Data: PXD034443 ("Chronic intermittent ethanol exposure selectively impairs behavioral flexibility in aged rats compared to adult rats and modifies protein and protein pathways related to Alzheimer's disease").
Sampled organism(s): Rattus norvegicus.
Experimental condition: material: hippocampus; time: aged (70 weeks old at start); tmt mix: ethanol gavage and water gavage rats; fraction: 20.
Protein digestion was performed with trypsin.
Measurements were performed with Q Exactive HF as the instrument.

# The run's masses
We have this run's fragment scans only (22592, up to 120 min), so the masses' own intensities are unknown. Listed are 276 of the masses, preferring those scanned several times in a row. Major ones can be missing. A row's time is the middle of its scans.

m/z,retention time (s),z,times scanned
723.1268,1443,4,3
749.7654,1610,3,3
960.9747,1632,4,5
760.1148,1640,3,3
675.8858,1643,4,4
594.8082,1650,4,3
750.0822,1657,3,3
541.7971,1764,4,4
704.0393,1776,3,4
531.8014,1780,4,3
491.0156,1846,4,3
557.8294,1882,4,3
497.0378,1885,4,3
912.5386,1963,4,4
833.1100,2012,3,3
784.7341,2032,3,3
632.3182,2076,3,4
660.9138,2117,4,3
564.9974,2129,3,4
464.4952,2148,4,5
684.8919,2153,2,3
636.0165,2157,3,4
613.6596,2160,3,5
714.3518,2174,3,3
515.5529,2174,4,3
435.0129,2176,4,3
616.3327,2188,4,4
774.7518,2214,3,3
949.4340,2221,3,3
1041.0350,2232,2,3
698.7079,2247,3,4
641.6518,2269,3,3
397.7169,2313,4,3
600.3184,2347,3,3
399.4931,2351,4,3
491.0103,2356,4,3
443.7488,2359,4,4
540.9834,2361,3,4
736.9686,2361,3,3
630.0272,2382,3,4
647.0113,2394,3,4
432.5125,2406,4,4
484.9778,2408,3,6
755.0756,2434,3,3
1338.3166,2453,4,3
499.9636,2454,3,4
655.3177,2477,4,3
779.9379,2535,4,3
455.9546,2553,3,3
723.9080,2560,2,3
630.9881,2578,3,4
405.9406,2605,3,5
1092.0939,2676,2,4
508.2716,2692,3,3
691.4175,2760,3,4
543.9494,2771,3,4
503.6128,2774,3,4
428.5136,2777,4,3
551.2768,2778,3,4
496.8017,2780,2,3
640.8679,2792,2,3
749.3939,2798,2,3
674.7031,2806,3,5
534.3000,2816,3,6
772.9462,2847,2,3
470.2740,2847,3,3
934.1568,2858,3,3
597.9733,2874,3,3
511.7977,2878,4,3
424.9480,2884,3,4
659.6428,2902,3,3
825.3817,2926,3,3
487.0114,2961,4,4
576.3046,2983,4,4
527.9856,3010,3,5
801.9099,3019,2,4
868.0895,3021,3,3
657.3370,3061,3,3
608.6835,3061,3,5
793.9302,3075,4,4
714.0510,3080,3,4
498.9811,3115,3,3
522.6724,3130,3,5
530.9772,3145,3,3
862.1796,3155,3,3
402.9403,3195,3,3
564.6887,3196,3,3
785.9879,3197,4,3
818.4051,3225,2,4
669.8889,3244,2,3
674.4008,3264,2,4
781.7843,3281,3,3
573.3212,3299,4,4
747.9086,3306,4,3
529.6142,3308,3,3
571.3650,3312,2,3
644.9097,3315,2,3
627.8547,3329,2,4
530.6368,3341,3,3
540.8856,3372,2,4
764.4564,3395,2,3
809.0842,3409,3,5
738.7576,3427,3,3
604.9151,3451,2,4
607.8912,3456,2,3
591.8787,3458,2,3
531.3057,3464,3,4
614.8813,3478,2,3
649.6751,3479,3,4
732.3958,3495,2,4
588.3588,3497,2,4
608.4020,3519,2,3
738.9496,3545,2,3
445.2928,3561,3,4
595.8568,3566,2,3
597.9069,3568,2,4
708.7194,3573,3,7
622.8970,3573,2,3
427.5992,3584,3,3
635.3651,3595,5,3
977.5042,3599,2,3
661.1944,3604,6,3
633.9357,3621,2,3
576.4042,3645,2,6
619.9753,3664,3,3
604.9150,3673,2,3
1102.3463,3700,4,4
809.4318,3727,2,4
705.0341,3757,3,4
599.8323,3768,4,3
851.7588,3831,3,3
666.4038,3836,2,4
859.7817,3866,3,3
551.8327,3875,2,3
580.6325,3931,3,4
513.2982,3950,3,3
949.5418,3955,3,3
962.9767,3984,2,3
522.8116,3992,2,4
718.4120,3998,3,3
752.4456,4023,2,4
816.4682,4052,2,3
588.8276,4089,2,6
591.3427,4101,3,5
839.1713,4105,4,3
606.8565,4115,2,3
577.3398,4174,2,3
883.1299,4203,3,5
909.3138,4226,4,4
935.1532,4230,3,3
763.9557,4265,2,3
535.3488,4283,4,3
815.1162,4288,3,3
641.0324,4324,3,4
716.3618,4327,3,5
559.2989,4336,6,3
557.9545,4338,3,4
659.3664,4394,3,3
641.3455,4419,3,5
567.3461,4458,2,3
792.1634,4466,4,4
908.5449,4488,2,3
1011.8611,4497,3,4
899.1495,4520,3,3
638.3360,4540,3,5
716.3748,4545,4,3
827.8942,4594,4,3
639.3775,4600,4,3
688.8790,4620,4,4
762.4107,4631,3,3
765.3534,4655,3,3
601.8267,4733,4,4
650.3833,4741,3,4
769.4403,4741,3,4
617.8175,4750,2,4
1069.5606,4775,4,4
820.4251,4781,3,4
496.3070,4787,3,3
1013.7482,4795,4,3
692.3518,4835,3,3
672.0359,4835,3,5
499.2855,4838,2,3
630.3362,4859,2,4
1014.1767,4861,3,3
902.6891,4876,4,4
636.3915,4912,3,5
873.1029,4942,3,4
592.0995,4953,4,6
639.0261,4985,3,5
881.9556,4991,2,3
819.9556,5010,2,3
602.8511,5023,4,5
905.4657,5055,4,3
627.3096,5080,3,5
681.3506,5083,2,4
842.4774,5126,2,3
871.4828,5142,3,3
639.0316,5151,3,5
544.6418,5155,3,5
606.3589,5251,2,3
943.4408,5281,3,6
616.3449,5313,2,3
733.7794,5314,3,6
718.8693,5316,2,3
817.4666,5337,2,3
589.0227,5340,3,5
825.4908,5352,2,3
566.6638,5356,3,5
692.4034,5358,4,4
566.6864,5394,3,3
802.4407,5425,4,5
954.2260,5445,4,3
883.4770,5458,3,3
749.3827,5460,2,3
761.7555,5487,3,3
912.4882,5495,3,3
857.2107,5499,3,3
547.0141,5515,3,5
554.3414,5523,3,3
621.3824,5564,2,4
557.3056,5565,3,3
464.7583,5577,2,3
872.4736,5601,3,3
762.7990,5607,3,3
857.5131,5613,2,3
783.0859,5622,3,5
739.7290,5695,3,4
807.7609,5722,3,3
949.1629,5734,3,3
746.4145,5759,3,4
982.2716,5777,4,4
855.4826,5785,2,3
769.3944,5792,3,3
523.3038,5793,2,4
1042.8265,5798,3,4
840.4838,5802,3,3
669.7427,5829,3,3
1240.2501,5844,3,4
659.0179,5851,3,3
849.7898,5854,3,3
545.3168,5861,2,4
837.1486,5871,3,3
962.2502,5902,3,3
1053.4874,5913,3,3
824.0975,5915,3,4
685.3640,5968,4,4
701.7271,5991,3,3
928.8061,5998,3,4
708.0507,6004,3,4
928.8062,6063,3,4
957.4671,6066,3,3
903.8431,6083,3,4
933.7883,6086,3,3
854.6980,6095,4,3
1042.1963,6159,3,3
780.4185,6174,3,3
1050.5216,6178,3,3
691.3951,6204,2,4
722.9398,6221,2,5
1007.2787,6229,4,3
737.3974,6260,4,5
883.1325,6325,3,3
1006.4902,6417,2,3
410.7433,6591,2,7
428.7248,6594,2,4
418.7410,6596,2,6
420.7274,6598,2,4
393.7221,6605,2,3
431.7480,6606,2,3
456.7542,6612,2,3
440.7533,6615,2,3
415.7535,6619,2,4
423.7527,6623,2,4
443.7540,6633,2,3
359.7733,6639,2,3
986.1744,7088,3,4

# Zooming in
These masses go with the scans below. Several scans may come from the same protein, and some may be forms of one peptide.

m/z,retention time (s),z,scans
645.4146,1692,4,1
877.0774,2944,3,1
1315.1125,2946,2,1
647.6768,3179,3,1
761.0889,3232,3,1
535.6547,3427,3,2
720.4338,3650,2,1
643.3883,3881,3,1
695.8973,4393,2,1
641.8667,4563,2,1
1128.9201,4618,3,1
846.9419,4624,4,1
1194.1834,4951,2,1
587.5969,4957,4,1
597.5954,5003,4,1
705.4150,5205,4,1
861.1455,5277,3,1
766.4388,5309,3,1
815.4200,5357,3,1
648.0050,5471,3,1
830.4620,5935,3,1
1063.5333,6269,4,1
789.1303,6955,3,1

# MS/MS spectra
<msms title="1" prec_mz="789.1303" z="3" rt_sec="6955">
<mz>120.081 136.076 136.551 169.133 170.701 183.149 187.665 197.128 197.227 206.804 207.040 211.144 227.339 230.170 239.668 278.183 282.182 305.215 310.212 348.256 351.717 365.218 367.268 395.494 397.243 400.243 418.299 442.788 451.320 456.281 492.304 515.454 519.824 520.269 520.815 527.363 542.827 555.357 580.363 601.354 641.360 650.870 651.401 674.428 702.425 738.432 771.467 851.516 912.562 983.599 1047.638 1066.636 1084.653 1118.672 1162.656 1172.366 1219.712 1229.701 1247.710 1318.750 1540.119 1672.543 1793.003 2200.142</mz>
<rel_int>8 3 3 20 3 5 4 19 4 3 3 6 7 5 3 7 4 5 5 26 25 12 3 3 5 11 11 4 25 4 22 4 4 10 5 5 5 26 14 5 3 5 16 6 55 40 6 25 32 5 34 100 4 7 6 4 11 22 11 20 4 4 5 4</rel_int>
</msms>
Explained peaks:
120.081: Imm-F
136.076: Imm-Y
169.133: internal PV-CO
183.149: internal PL-CO
197.128: internal PV
211.144: internal PL
278.183: b2^2
282.182: internal PLA
305.215: intact tag
310.212: internal PVI
351.717: b3^2
397.243: internal PVIS
400.243: b4^2
418.299: b1
451.320: y1
492.304: b6^2
527.363: a2
542.827: b7^2
555.357: b2
580.363: y2
650.870: b9-H2O^2
651.401: y3
674.428: a3
702.425: b3
738.432: y4
851.516: y5
912.562: b5
983.599: b6
1047.638: y7
1066.636: b7-H2O
1084.653: b7
1118.672: y8
1219.712: a8
1229.701: b8-H2O
1247.710: b8
1318.750: b9
1793.003: y14-H2O
Likeliest peptide: [TMTpro]-IHFPLATYAPVISAEK[TMTpro]
Certainty: 99%
Runners-up: none
Source protein: Tubulin alpha-1A chain (Tuba1a, P68370) (or a close relative)

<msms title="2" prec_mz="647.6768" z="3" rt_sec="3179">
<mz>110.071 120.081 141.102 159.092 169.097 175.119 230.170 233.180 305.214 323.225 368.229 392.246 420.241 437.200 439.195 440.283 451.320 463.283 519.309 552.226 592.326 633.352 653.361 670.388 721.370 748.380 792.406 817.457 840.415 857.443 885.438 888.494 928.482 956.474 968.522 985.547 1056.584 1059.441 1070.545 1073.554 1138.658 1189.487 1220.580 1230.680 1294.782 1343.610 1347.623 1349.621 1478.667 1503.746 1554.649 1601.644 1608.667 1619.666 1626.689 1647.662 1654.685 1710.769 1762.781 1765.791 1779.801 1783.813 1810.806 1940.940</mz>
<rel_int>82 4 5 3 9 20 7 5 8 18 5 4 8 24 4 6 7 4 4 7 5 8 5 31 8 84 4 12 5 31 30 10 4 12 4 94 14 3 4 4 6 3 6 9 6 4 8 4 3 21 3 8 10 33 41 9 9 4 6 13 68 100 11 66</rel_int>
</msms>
Explained peaks:
110.071: Imm-H
120.081: Imm-F
141.102: internal AP-CO
169.097: internal AP
175.119: y1
305.214: intact tag
368.229: y3-NH3
392.246: a1
420.241: b1
519.309: b2
633.352: b3
653.361: y6-NH3
670.388: y6
748.380: b4
817.457: y7
857.443: a5
885.438: b5
888.494: y8
928.482: a6
956.474: b6
968.522: y9-NH3
985.547: y9
1056.584: y10
Likeliest peptide: [TMTpro]-DVNDHAPAFPTSPLR
Certainty: 99%
Runners-up: none
Source protein: Protocadherin-16 (Dchs1, D4ACX8)

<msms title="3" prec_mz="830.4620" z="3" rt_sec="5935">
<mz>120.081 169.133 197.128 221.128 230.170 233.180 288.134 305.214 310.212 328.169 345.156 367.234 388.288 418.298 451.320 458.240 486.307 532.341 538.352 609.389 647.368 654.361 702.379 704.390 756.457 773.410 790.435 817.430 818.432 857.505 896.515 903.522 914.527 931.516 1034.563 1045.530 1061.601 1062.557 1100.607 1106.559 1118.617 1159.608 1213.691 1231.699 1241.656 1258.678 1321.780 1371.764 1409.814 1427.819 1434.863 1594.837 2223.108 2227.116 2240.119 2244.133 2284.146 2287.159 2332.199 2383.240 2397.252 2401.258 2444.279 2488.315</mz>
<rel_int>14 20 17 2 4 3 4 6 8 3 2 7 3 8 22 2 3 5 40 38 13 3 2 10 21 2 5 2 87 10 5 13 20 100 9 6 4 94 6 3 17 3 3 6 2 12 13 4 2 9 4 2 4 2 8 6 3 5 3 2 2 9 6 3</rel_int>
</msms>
Explained peaks:
120.081: Imm-F
169.133: internal PV-CO
197.128: internal PV
305.214: intact tag
310.212: internal PVL
328.169: internal MPV
367.234: internal PVLG
418.298: b1
451.320: y1
532.341: b2
538.352: y2
609.389: y3
647.368: b3
704.390: b4
756.457: y4
790.435: a5
818.432: b5
857.505: y5
896.515: y6-H2O
903.522: a6
914.527: y6
931.516: b6
1034.563: a7
1045.530: b7-NH3
1061.601: y7
1062.557: b7
1100.607: y8-H2O
1118.617: y8
1159.608: b8
1213.691: y9-H2O
1231.699: y9
1241.656: b9-NH3
1258.678: b9
1371.764: b10
1409.814: y11-H2O
1427.819: y11
Likeliest peptide: [TMTpro]-LNDGNLMPVLGFGTFASK[TMTpro]
Certainty: 99%
Runners-up: none
Source protein: Aldo-keto reductase family 1 member C15 (Akr1c15, D3ZF77)

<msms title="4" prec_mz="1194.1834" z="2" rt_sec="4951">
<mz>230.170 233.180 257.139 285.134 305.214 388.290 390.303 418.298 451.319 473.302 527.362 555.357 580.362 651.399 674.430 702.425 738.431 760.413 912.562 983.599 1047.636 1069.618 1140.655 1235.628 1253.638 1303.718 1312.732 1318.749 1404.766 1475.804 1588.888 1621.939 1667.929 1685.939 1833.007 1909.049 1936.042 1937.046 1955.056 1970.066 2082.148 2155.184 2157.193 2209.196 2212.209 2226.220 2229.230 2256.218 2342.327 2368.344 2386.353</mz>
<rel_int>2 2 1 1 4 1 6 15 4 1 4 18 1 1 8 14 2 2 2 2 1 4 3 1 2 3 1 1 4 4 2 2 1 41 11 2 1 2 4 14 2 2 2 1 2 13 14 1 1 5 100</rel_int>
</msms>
Explained peaks: no ion series assigned
Likeliest peptide: none found

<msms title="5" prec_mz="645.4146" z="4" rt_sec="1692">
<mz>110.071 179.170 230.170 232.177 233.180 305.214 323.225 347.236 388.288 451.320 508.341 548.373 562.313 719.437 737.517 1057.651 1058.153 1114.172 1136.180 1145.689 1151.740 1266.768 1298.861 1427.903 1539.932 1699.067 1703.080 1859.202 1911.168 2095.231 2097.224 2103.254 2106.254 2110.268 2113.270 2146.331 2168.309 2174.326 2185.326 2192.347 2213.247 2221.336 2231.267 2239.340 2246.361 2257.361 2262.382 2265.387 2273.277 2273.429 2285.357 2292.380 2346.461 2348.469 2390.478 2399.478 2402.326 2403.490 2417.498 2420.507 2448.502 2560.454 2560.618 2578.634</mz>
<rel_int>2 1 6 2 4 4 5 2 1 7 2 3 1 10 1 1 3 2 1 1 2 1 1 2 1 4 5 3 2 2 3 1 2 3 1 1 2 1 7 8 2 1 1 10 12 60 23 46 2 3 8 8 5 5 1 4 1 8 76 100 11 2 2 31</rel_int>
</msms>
Explained peaks:
305.214: intact tag
451.320: y1
508.341: y2
719.437: y4
737.517: b1
1151.740: y5
1298.861: b3
1427.903: b4
2578.634: prec
Likeliest peptide: [TMTpro]-K[TMTpro]K[TMTpro]EEK[TMTpro]PNGK[TMTpro]
Certainty: 90%
Runners-up: none
Source protein: Ribosome-binding protein 1 (Rrbp1, F1M853)

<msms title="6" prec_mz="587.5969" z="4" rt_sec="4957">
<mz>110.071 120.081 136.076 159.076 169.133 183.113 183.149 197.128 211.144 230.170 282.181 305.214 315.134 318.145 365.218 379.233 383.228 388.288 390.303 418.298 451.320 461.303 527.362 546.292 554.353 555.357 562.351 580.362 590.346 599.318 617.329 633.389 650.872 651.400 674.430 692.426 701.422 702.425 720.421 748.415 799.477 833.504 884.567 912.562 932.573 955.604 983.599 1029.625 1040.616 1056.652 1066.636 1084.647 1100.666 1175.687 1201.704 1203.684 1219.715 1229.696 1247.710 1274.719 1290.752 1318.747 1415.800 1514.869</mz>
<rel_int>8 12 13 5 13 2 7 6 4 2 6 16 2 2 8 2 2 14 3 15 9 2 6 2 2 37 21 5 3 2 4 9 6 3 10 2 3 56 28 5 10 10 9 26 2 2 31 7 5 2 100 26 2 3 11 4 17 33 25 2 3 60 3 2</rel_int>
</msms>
Explained peaks: no ion series assigned
Likeliest peptide: unidentified

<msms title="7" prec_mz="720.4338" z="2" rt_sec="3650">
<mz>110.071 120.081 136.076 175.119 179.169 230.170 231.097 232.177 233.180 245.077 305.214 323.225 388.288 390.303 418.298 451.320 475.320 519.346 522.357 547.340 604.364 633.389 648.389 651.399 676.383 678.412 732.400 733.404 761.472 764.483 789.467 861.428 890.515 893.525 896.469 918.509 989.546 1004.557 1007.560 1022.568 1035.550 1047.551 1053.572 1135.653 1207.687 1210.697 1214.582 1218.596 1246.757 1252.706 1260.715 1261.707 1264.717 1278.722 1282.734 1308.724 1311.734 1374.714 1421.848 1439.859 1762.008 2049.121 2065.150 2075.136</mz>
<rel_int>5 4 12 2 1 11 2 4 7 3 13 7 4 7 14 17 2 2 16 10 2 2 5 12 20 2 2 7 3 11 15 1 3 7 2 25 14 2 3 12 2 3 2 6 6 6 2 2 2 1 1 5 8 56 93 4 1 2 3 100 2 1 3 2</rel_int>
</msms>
Explained peaks:
305.214: intact tag
390.303: a1
418.298: b1
451.320: y1
519.346: a2
522.357: y2
547.340: b2
633.389: y3-H2O
648.389: a3
651.399: y3
676.383: b3
761.472: a4
764.483: y4
789.467: b4
890.515: a5
893.525: y5
918.509: b5
989.546: b6
1004.557: y6-H2O
1022.568: y6
1439.859: prec
Likeliest peptide: [TMTpro]-LEELEAK[TMTpro]
Certainty: 70%
Runners-up: [TMTpro]-LEEIEAK[TMTpro], probability 30%
Leucine and isoleucine cannot be told apart here.
Source protein: Eukaryotic translation initiation factor 5B (Eif5b, B2GUV7)

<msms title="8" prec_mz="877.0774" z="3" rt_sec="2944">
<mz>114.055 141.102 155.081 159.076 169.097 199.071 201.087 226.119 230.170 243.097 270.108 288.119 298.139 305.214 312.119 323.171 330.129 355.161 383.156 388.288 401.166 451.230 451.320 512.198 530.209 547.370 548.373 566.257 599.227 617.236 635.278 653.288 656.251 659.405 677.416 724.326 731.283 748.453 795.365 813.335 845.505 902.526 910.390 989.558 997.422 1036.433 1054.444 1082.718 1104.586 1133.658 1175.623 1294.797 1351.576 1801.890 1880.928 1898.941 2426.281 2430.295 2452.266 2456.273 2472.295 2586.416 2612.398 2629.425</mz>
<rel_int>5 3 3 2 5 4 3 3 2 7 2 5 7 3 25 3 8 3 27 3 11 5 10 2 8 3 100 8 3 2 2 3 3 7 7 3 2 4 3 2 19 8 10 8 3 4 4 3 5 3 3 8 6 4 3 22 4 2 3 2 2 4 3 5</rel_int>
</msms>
Explained peaks:
114.055: b1
141.102: internal PA-CO
155.081: internal GP
159.076: internal SA
169.097: internal PA
201.087: internal AE
226.119: internal PGA
243.097: b2
270.108: internal ESA-H2O
288.119: internal ESA
298.139: internal PAE
305.214: intact tag
312.119: b3-H2O
323.171: internal PPGA
330.129: b3
355.161: internal GPAE
383.156: b4-H2O
401.166: b4
451.230: internal PPGAQ
451.320: y1
512.198: b5-H2O
530.209: b5
548.373: y2
566.257: internal PPGAQD
599.227: b6-H2O
617.236: b6
656.251: b7-H2O
659.405: y3-H2O
677.416: y3
731.283: b8
748.453: y4
845.505: y5
902.526: y6
989.558: y7
1104.586: y8
1175.623: y9
1801.890: y16
1880.928: y17-H2O
1898.941: y17
Likeliest peptide: [Acetyl]-AESAESGGPPGAQDSAADSGPAEPK[TMTpro]
Certainty: 99%
Runners-up: none
Source protein: Ubiquilin-1 (Ubqln1, Q9JJP9)

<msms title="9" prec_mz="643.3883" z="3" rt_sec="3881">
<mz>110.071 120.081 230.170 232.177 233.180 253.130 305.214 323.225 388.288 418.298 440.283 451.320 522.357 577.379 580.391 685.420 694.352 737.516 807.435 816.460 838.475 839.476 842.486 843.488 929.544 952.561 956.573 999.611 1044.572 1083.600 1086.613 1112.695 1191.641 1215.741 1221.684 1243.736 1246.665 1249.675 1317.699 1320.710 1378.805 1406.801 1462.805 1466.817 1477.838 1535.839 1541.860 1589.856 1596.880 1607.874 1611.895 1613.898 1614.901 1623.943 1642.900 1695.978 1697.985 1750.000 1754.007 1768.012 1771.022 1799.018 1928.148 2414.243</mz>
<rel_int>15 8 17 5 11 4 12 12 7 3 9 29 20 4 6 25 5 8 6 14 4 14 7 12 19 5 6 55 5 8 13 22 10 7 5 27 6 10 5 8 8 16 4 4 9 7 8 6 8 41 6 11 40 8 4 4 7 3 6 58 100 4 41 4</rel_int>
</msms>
Explained peaks:
120.081: Imm-F
305.214: intact tag
451.320: y1
522.357: y2
685.420: y3
737.516: b1
816.460: y4
929.544: y5
999.611: b3
1044.572: y6
1112.695: b4
1191.641: y7
1215.741: a5
1243.736: b5
1378.805: a6
1406.801: b6
1477.838: b7
1928.148: prec
Likeliest peptide: [TMTpro]-K[TMTpro]FDLMYAK[TMTpro]
Certainty: 99%
Runners-up: none
Source protein: Tubulin alpha-1A chain (Tuba1a, P68370) (or a close relative)

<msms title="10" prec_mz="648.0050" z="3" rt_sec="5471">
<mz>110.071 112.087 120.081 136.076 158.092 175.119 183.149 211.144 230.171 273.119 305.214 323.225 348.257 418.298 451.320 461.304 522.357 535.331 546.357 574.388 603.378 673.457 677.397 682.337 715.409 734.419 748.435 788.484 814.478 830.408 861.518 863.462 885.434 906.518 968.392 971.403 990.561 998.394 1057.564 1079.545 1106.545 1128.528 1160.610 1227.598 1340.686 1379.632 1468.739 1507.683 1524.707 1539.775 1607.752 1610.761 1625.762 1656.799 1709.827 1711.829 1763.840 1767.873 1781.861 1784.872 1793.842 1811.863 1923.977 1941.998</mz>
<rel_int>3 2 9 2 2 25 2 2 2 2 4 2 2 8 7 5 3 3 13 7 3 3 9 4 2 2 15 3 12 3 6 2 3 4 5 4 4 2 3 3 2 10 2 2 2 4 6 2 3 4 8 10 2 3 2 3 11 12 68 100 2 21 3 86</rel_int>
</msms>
Explained peaks:
112.087: Imm-R-NH3
158.092: y1-NH3
175.119: y1
273.119: y2-NH3
305.214: intact tag
418.298: b1
546.357: b2
603.378: b3
715.409: y6
734.419: b4
814.478: y7
1057.564: y9
1128.528: b7
1227.598: b8
1340.686: b9
1379.632: y12-NH3
1468.739: b10
1507.683: y13-NH3
1524.707: y13
1539.775: b11
1767.873: b13
1941.998: prec
Likeliest peptide: [TMTpro]-LQGMEQDVLQAIDR with a sodium ion in place of a proton (+21.982 Da) (unlocalised)
Certainty: 90%
Runners-up: none
Source protein: NCK interacting protein with SH3 domain (Nckipsd, D3ZWX4)

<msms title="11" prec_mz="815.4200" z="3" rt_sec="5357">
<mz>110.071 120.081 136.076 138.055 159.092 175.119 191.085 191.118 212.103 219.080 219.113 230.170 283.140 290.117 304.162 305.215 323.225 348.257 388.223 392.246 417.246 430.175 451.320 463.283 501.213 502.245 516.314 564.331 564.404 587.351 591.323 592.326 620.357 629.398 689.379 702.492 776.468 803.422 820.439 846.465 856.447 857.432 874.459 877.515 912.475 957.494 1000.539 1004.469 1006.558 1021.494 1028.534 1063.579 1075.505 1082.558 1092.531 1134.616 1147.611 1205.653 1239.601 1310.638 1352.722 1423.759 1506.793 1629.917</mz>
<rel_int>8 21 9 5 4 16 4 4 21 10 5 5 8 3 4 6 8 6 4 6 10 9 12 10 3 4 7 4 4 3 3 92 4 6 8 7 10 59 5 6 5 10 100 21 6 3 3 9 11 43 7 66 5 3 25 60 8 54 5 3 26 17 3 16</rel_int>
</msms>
Explained peaks:
120.081: Imm-F
175.119: y1
191.085: internal AM[Oxidation]-CO
191.118: internal AF-CO
212.103: internal PN
219.080: internal AM[Oxidation]
219.113: internal AF
283.140: internal PNA
290.117: internal AM[Oxidation]A
304.162: y2
305.215: intact tag
392.246: b1
417.246: y3
430.175: internal PNAM[Oxidation]
463.283: b2
501.213: internal PNAM[Oxidation]A
516.314: y4
564.331: a3
592.326: b3
629.398: y5
689.379: b4
776.468: y6
803.422: b5
846.465: a6
856.447: b6-H2O
857.432: b6-NH3
874.459: b6
877.515: y7
957.494: b7-CH4SO
1004.469: b7-NH3
1006.558: y8
1021.494: b7
1028.534: b8-CH4SO
1063.579: y9
1075.505: b8-NH3
1092.531: b8
1134.616: y10
1205.653: y11
1239.601: b9
1310.638: b10
1352.722: y12
1423.759: y13
1506.793: y14-CH4SO
Likeliest peptide: [TMTpro]-SAEPNAM[Oxidation]AFAAGETFLVLER
Certainty: 99%
Runners-up: none
Source protein: NCK interacting protein with SH3 domain (Nckipsd, D3ZWX4)

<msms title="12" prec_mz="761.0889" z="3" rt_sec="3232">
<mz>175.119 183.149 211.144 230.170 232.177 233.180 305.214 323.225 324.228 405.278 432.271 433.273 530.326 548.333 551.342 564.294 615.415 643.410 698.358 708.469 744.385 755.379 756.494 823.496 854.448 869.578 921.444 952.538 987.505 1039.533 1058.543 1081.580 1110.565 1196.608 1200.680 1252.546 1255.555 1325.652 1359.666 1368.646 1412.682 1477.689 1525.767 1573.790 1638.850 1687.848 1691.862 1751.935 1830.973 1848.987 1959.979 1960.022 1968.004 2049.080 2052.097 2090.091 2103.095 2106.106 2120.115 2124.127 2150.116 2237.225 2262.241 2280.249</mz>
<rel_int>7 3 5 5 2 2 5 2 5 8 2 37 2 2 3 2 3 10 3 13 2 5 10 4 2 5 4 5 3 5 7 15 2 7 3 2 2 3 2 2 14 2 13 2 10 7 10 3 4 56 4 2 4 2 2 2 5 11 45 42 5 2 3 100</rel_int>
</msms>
Explained peaks:
175.119: y1
183.149: internal PL-CO
211.144: internal PL
305.214: intact tag
324.228: internal PLL
405.278: a1
433.273: b1
530.326: b2
615.415: a3
643.410: b3
708.469: y3
756.494: b4
823.496: y4
869.578: b5
952.538: y5
1081.580: y6
1196.608: y7
1200.680: b8
1325.652: y8
1412.682: y9
1525.767: y10
1573.790: b11
1638.850: y11
1751.935: y12
1830.973: y13-H2O
1848.987: y13
Likeliest peptide: [TMTpro]-QPLLLSEDEEDTK[TMTpro]R
Certainty: 99%
Runners-up: none
Source protein: Eukaryotic translation initiation factor 3 subunit C (Eif3c, B5DFC8)

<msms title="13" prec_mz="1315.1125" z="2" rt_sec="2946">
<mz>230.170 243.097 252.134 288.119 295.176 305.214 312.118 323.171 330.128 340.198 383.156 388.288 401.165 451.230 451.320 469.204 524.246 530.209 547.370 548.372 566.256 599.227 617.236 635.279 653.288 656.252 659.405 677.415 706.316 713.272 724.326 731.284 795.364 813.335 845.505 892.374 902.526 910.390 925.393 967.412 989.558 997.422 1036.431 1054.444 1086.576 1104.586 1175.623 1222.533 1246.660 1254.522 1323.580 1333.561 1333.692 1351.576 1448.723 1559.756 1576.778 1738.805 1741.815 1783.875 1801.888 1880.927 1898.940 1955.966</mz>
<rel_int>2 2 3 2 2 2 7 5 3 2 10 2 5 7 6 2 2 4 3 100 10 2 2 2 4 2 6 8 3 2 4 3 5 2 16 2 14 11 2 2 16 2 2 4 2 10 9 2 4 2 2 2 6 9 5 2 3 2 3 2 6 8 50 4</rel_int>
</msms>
Same neutral mass as scan 8, in a different charge state and at about the same time. The peaks in common include scan 8's y3, y5, y6, y7, y8, y9, y16 and y17.
Explained peaks:
243.097: b2
252.134: internal GPP
288.119: internal ESA
305.214: intact tag
312.118: b3-H2O
323.171: internal PPGA
330.128: b3
383.156: b4-H2O
401.165: b4
451.230: internal PPGAQ
451.320: y1
469.204: internal PGAQD
530.209: b5
548.372: y2
566.256: internal PPGAQD
599.227: b6-H2O
617.236: b6
656.252: b7-H2O
659.405: y3-H2O
677.415: y3
713.272: b8-H2O
731.284: b8
845.505: y5
902.526: y6
925.393: b10
989.558: y7
1086.576: y8-H2O
1104.586: y8
1175.623: y9
1246.660: y10
1333.692: y11
1448.723: y12
1559.756: y13-NH3
1576.778: y13
1783.875: y16-H2O
1801.888: y16
1880.927: y17-H2O
1898.940: y17
1955.966: y18
Likeliest peptide: [Acetyl]-AESAESGGPPGAQDSAADSGPAEPK[TMTpro]
Certainty: 99%
Runners-up: none
Source protein: Ubiquilin-1 (Ubqln1, Q9JJP9)

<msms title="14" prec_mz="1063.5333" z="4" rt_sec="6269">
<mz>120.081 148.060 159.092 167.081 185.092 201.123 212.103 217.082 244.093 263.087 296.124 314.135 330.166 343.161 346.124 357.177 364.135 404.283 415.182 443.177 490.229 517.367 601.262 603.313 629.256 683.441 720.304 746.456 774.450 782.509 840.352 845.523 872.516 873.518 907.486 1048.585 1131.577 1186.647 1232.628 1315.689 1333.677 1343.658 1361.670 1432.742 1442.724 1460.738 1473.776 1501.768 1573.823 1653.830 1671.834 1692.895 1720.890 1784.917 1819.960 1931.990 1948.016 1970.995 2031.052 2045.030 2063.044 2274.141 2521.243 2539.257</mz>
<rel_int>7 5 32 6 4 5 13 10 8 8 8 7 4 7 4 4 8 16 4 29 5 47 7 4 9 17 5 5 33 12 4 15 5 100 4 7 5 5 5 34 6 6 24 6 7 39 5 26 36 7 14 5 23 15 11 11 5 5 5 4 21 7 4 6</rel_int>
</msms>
Explained peaks:
120.081: Imm-F
148.060: y1
159.092: Imm-W
167.081: internal PS-H2O
185.092: internal PS
201.123: internal LS
212.103: internal PN
217.082: internal SE
244.093: internal QD
263.087: y2
296.124: internal PSE-H2O
314.135: internal PSE
330.166: internal TEV
343.161: internal VQD
346.124: y3-H2O
357.177: internal QDL
364.135: y3
404.283: b1
443.177: internal PSEE
490.229: internal FVQD
517.367: b2
629.256: internal PSEEW
720.304: y6
746.456: a4
774.450: b4
845.523: a5
873.518: b5
1186.647: b8
1315.689: b9
1473.776: a10
1501.768: b10
2521.243: y23-H2O
2539.257: y23
Likeliest peptide: [TMTpro]-VLPC[Carbamidomethyl]VPSEEWPNPPTLQEAGLSHTEVLFVQDLTDE
Certainty: 90%
Runners-up: none
Source protein: FAS-associated factor 2 (Faf2, Q5BK32)

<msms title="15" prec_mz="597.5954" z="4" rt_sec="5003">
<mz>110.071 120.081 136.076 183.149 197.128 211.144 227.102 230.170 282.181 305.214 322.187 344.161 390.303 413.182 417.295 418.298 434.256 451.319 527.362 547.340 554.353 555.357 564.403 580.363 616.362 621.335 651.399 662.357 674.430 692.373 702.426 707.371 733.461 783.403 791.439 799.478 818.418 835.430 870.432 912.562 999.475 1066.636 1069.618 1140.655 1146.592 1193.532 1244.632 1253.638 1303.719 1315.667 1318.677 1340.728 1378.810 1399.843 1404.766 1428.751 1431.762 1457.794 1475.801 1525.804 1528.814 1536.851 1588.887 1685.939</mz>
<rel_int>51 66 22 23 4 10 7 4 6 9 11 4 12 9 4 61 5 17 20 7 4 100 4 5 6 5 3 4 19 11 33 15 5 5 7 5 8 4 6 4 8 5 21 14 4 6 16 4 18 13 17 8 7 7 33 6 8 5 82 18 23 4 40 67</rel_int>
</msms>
Explained peaks: no ion series assigned
Likeliest peptide: unidentified

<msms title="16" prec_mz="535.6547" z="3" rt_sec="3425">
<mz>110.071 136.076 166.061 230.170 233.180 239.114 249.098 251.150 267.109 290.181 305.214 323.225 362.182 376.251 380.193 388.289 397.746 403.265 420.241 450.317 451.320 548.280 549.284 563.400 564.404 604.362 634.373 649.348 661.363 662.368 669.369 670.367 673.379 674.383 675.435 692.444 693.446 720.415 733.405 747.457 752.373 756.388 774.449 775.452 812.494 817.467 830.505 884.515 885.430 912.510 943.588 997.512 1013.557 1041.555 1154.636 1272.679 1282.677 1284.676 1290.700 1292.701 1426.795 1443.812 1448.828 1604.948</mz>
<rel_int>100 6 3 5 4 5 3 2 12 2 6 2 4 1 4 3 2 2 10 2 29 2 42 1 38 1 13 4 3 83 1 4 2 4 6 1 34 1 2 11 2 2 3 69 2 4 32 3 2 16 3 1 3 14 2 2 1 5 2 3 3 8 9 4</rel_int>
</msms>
Explained peaks:
110.071: Imm-H
239.114: internal HE-CO
249.098: internal HE-H2O
251.150: internal IH
267.109: internal HE
305.214: intact tag
362.182: internal IHE-H2O
380.193: internal IHE
420.241: b1
451.320: y1
549.284: b2
564.404: y2
634.373: a3
662.368: b3
675.435: y3-H2O
693.446: y3
747.457: a4
775.452: b4
812.494: y4-H2O
830.505: y4
884.515: a5
912.510: b5
943.588: y5
1013.557: a6
1041.555: b6
1154.636: b7
1604.948: prec
Likeliest peptide: [TMTpro]-DELIHELK[TMTpro]
Certainty: 99%
Runners-up: none
Source protein: Eukaryotic translation initiation factor 5B (Eif5b, B2GUV7)

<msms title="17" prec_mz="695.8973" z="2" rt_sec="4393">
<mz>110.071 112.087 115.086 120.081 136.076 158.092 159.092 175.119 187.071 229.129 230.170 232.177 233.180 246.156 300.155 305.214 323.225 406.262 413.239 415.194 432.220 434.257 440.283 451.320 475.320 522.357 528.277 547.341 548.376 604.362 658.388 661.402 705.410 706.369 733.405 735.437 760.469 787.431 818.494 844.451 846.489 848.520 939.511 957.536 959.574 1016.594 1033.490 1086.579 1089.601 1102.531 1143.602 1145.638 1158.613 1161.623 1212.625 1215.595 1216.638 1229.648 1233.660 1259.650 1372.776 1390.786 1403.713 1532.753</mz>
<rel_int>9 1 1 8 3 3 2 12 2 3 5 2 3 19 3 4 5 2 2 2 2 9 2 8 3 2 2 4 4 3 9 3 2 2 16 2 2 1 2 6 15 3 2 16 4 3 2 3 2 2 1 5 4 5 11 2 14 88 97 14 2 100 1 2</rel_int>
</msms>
Explained peaks:
112.087: Imm-R-NH3
158.092: y1-NH3
175.119: y1
229.129: y2-NH3
246.156: y2
300.155: internal LGE
305.214: intact tag
406.262: a1
413.239: internal LGEL
415.194: y4-NH3
432.220: y4
434.257: b1
528.277: y5-NH3
547.341: b2
604.362: b3
658.388: y6
705.410: a4
733.405: b4
787.431: y7
818.494: a5
844.451: y8
846.489: b5
957.536: y9
959.574: b6
1016.594: b7
1145.638: b8
1390.786: prec
Likeliest peptide: [TMTpro]-ELGELLGEAR
Certainty: 99%
Runners-up: none
Source protein: PDIP1 (Kctd13, A6I9J0)

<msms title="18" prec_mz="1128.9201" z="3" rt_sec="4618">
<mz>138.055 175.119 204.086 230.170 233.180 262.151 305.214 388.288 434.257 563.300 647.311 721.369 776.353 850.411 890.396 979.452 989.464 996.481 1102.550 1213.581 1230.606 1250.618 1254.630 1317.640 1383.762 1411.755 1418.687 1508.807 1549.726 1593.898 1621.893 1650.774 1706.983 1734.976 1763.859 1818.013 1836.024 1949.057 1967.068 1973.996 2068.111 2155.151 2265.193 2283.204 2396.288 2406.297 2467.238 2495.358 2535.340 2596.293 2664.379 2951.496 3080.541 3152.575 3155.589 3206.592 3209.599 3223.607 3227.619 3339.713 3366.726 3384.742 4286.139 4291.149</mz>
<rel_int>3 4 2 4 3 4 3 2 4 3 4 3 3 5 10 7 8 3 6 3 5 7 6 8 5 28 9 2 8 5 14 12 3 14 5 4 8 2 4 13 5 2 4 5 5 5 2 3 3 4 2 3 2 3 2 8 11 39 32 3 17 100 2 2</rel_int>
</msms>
Explained peaks:
175.119: y1
262.151: y2
305.214: intact tag
434.257: b1
563.300: b2
647.311: y5
721.369: b4
776.353: y6
850.411: b5
890.396: y7
979.452: b6
989.464: y8
1102.550: y9
1213.581: y10-NH3
1230.606: y10
1317.640: y11
1383.762: a7
1411.755: b7
1418.687: y12
1508.807: b8
1549.726: y13
1593.898: a9
1621.893: b9
1650.774: y14
1706.983: a10
1734.976: b10
1763.859: y15
1818.013: b11-H2O
1836.024: b11
1949.057: b12-H2O
1967.068: b12
1973.996: y17
2068.111: b13
2155.151: b14
2265.193: b15-H2O
2283.204: b15
2396.288: b16
2406.297: y18
2495.358: b17
2535.340: y19
2664.379: y20
2951.496: y23
3384.742: prec
Likeliest peptide: [TMTpro]-EESAEEK[TMTpro]PLLTMTSQLVNEQQESR
Certainty: 99%
Runners-up: none
Source protein: Peroxisomal biogenesis factor 5-like (Pex5l, A0ABK0LBC1)

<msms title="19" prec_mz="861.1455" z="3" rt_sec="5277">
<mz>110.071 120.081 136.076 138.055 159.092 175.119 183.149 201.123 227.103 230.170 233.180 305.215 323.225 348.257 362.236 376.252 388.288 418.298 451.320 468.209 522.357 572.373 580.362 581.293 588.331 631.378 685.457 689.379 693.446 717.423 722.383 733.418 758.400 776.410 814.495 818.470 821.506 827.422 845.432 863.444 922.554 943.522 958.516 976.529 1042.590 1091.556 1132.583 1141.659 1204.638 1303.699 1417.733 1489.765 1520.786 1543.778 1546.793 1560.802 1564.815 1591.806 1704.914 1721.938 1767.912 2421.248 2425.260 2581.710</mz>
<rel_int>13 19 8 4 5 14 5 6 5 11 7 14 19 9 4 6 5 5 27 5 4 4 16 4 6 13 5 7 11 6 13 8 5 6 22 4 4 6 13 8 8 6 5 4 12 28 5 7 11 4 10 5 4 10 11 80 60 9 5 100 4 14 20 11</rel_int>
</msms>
Explained peaks:
305.215: intact tag
362.236: b1
451.320: y1
580.362: y2
588.331: b3
689.379: b4
693.446: y3
758.400: b5-H2O
776.410: b5
821.506: y4
845.432: b6-H2O
863.444: b6
922.554: y5
958.516: b7-H2O
976.529: b7
1091.556: b8
1204.638: b9
1303.699: b10
Likeliest peptide: [TMTpro]-GPETSSLDLVDIQTQLEK[TMTpro]
Certainty: 99%
Runners-up: none
Source protein: Peroxisomal biogenesis factor 5-like (Pex5l, A0ABK0LBC1)

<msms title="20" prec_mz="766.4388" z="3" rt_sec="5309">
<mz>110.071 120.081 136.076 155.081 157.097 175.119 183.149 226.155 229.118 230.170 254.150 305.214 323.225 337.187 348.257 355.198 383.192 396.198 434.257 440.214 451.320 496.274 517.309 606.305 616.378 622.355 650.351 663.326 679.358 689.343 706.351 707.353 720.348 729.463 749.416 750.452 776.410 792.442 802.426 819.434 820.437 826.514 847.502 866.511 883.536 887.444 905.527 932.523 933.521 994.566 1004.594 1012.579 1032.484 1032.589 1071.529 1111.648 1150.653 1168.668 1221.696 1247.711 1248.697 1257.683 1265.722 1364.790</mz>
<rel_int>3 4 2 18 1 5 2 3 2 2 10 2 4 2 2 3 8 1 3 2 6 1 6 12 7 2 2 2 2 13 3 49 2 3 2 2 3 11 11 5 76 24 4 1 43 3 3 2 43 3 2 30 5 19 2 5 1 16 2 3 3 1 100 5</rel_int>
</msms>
Explained peaks:
155.081: internal PG
157.097: internal GV
175.119: y1
229.118: internal VE
254.150: internal VPG
305.214: intact tag
383.192: internal PGVE
434.257: b1
440.214: internal PGVEG
517.309: y4
606.305: b3
616.378: y5
679.358: a4
689.343: b4-H2O
707.353: b4
729.463: y6
792.442: a5
802.426: b5-H2O
820.437: b5
826.514: y7
866.511: y8-NH3
883.536: y8
905.527: a6
932.523: y18^2
933.521: b6
994.566: y9-H2O
1004.594: a7
1012.579: y9
1032.589: b7
1111.648: y10
1150.653: y11-H2O
1168.668: y11
1247.711: y12-H2O
1248.697: y12-NH3
1265.722: y12
1364.790: y13
Likeliest peptide: [TMTpro]-EGDTIIVPGVEGPIVTQIR
Certainty: 99%
Runners-up: none
Source protein: Eukaryotic translation initiation factor 5B (Eif5b, B2GUV7)

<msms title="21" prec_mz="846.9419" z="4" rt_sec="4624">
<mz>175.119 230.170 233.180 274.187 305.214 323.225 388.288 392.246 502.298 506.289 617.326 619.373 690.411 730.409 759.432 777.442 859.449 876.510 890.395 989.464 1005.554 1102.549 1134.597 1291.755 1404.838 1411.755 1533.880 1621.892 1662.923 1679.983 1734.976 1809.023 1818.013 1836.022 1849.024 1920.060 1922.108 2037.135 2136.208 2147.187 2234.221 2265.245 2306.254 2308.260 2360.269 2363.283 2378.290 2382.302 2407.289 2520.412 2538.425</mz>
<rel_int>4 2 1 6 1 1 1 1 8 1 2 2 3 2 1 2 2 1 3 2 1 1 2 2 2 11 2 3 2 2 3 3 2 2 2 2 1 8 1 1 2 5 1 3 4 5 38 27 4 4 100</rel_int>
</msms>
The same neutral mass as scan 18, in a different charge state and at about the same time. Shared peaks include that scan's b7, b9, b10, b11, y1, y7, y8 and y9.
Explained peaks:
175.119: y1
305.214: intact tag
890.395: y7
989.464: y8
1102.549: y9
1411.755: b7
1621.892: b9
1734.976: b10
1818.013: b11-H2O
1836.022: b11
2378.290: b16-H2O
Likeliest peptide: [TMTpro]-EESAEEK[TMTpro]PLLTMTSQLVNEQQESR
Certainty: 90%
Runners-up: none
Source protein: Peroxisomal biogenesis factor 5-like (Pex5l, A0ABK0LBC1)

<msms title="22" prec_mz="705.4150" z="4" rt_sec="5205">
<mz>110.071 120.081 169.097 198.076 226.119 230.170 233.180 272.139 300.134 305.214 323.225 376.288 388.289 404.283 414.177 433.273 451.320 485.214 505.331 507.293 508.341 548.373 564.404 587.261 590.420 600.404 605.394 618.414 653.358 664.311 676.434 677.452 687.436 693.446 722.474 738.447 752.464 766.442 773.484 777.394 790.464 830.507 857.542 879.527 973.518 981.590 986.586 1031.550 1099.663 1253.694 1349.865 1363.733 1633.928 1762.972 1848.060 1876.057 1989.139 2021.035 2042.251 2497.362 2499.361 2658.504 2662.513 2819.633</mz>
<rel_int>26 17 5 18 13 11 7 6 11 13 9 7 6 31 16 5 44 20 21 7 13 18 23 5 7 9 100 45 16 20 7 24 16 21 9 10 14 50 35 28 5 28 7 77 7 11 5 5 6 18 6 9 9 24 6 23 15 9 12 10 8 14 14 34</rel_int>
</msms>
Compared with scan 16, this peptide measures about 1213.69 Da heavier. Recurring here: that scan's y1, y2, y3 and y4. Moved by the same mass: scan 16's b1 to 1633.928 (b9 here), b2 to 1762.972 (b10 here), b3 to 1876.057 (b11 here), b4 to 1989.139 (b12 here).
Explained peaks:
110.071: Imm-H
305.214: intact tag
451.320: y1
564.404: y2
664.311: b3
693.446: y3
777.394: b4
790.464: internal LK[TMTpro]DE
830.507: y4
857.542: internal PVLK[TMTpro]D
973.518: b6
986.586: internal PVLK[TMTpro]DE
1633.928: b9
1762.972: b10
1848.060: a11
1876.057: b11
1989.139: b12
2042.251: y12
Likeliest peptide: [TMTpro]-DDEIPVLK[TMTpro]DELIHELK[TMTpro]
Certainty: 99%
Runners-up: none
Source protein: Eukaryotic translation initiation factor 5B (Eif5b, B2GUV7)

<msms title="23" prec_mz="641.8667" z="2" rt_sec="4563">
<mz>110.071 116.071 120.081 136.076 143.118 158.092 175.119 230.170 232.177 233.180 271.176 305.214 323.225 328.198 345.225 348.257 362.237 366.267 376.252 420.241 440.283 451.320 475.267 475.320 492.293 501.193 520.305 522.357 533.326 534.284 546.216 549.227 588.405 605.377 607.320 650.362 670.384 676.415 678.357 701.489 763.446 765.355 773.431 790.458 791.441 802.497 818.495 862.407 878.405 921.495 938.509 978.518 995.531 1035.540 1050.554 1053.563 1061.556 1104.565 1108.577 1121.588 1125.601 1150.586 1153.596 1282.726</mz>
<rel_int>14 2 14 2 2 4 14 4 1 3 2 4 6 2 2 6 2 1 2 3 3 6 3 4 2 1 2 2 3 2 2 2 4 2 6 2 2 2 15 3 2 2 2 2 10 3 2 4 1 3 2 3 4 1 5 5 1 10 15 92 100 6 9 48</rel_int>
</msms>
Explained peaks:
120.081: Imm-F
158.092: y1-NH3
175.119: y1
271.176: y2-NH3
305.214: intact tag
328.198: y3-NH3
345.225: y3
362.237: b1
475.267: b2-H2O
492.293: y4
605.377: y5
607.320: b3
650.362: a4
676.415: y6
678.357: b4
763.446: a5
773.431: b5-H2O
790.458: y7
791.441: b5
921.495: y8
938.509: b6
995.531: b7
1282.726: prec
Likeliest peptide: [TMTpro]-GMNALFGLR
Certainty: 99%
Runners-up: none
Source protein: C2 calcium-dependent domain containing 5 (C2cd5, A0ABK0LND7)

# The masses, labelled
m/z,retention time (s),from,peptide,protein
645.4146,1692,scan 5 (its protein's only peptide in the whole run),[TMTpro]-K[TMTpro]K[TMTpro]EEK[TMTpro]PNGK[TMTpro],Rrbp1 (rests on one peptide)
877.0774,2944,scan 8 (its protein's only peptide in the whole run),[Acetyl]-AESAESGGPPGAQDSAADSGPAEPK[TMTpro],Ubqln1 (rests on one peptide)
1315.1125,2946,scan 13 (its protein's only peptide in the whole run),[Acetyl]-AESAESGGPPGAQDSAADSGPAEPK[TMTpro],Ubqln1 (rests on one peptide)
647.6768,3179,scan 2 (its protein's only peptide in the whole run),[TMTpro]-DVNDHAPAFPTSPLR,Dchs1 (rests on one peptide)
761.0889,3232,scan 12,[TMTpro]-QPLLLSEDEEDTK[TMTpro]R,Eif3c
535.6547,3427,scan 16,[TMTpro]-DELIHELK[TMTpro],Eif5b
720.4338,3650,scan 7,[TMTpro]-LEELEAK[TMTpro] (I or L uncertain),Eif5b
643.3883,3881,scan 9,[TMTpro]-K[TMTpro]FDLMYAK[TMTpro],Tuba1a (or a close relative)
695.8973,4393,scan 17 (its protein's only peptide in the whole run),[TMTpro]-ELGELLGEAR,Kctd13 (rests on one peptide)
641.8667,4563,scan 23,[TMTpro]-GMNALFGLR,C2cd5
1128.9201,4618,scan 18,[TMTpro]-EESAEEK[TMTpro]PLLTMTSQLVNEQQESR,Pex5l
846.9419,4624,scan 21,[TMTpro]-EESAEEK[TMTpro]PLLTMTSQLVNEQQESR,Pex5l
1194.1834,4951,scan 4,unknown,-
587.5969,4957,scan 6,unknown,-
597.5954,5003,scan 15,unknown,-
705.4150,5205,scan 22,[TMTpro]-DDEIPVLK[TMTpro]DELIHELK[TMTpro],Eif5b
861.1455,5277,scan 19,[TMTpro]-GPETSSLDLVDIQTQLEK[TMTpro],Pex5l
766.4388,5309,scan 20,[TMTpro]-EGDTIIVPGVEGPIVTQIR,Eif5b
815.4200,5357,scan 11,[TMTpro]-SAEPNAM[Oxidation]AFAAGETFLVLER,Nckipsd
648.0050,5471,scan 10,"[TMTpro]-LQGMEQDVLQAIDR and a sodium ion in place of a proton (+21.982 Da), position not fixed by the fragments",Nckipsd
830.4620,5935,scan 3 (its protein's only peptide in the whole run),[TMTpro]-LNDGNLMPVLGFGTFASK[TMTpro],Akr1c15 (rests on one peptide)
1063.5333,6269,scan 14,[TMTpro]-VLPC[Carbamidomethyl]VPSEEWPNPPTLQEAGLSHTEVLFVQDLTDE,Faf2
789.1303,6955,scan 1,[TMTpro]-IHFPLATYAPVISAEK[TMTpro],Tuba1a (or a close relative)

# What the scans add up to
- Scans 1 and 9: 2 peptides of Tubulin alpha-1A chain (Tuba1a, P68370). These scans cover residues 265-280 and 394-401 of its 451 residues. Each could also come from a close relative.
- Scans 7, 16, 20 and 22: 4 peptides of Eukaryotic translation initiation factor 5B (Eif5b, B2GUV7). These scans cover residues 368-374, 880-898 and 949-964 of its 1216 residues.
- Scans 10 and 11: 2 peptides of NCK interacting protein with SH3 domain (Nckipsd, D3ZWX4). These scans cover residues 67-86 and 113-126 of its 771 residues.
- Scans 18, 19 and 21: 2 peptides of Peroxisomal biogenesis factor 5-like (Pex5l, A0ABK0LBC1). These scans cover residues 28-51 and 136-153 of its 603 residues.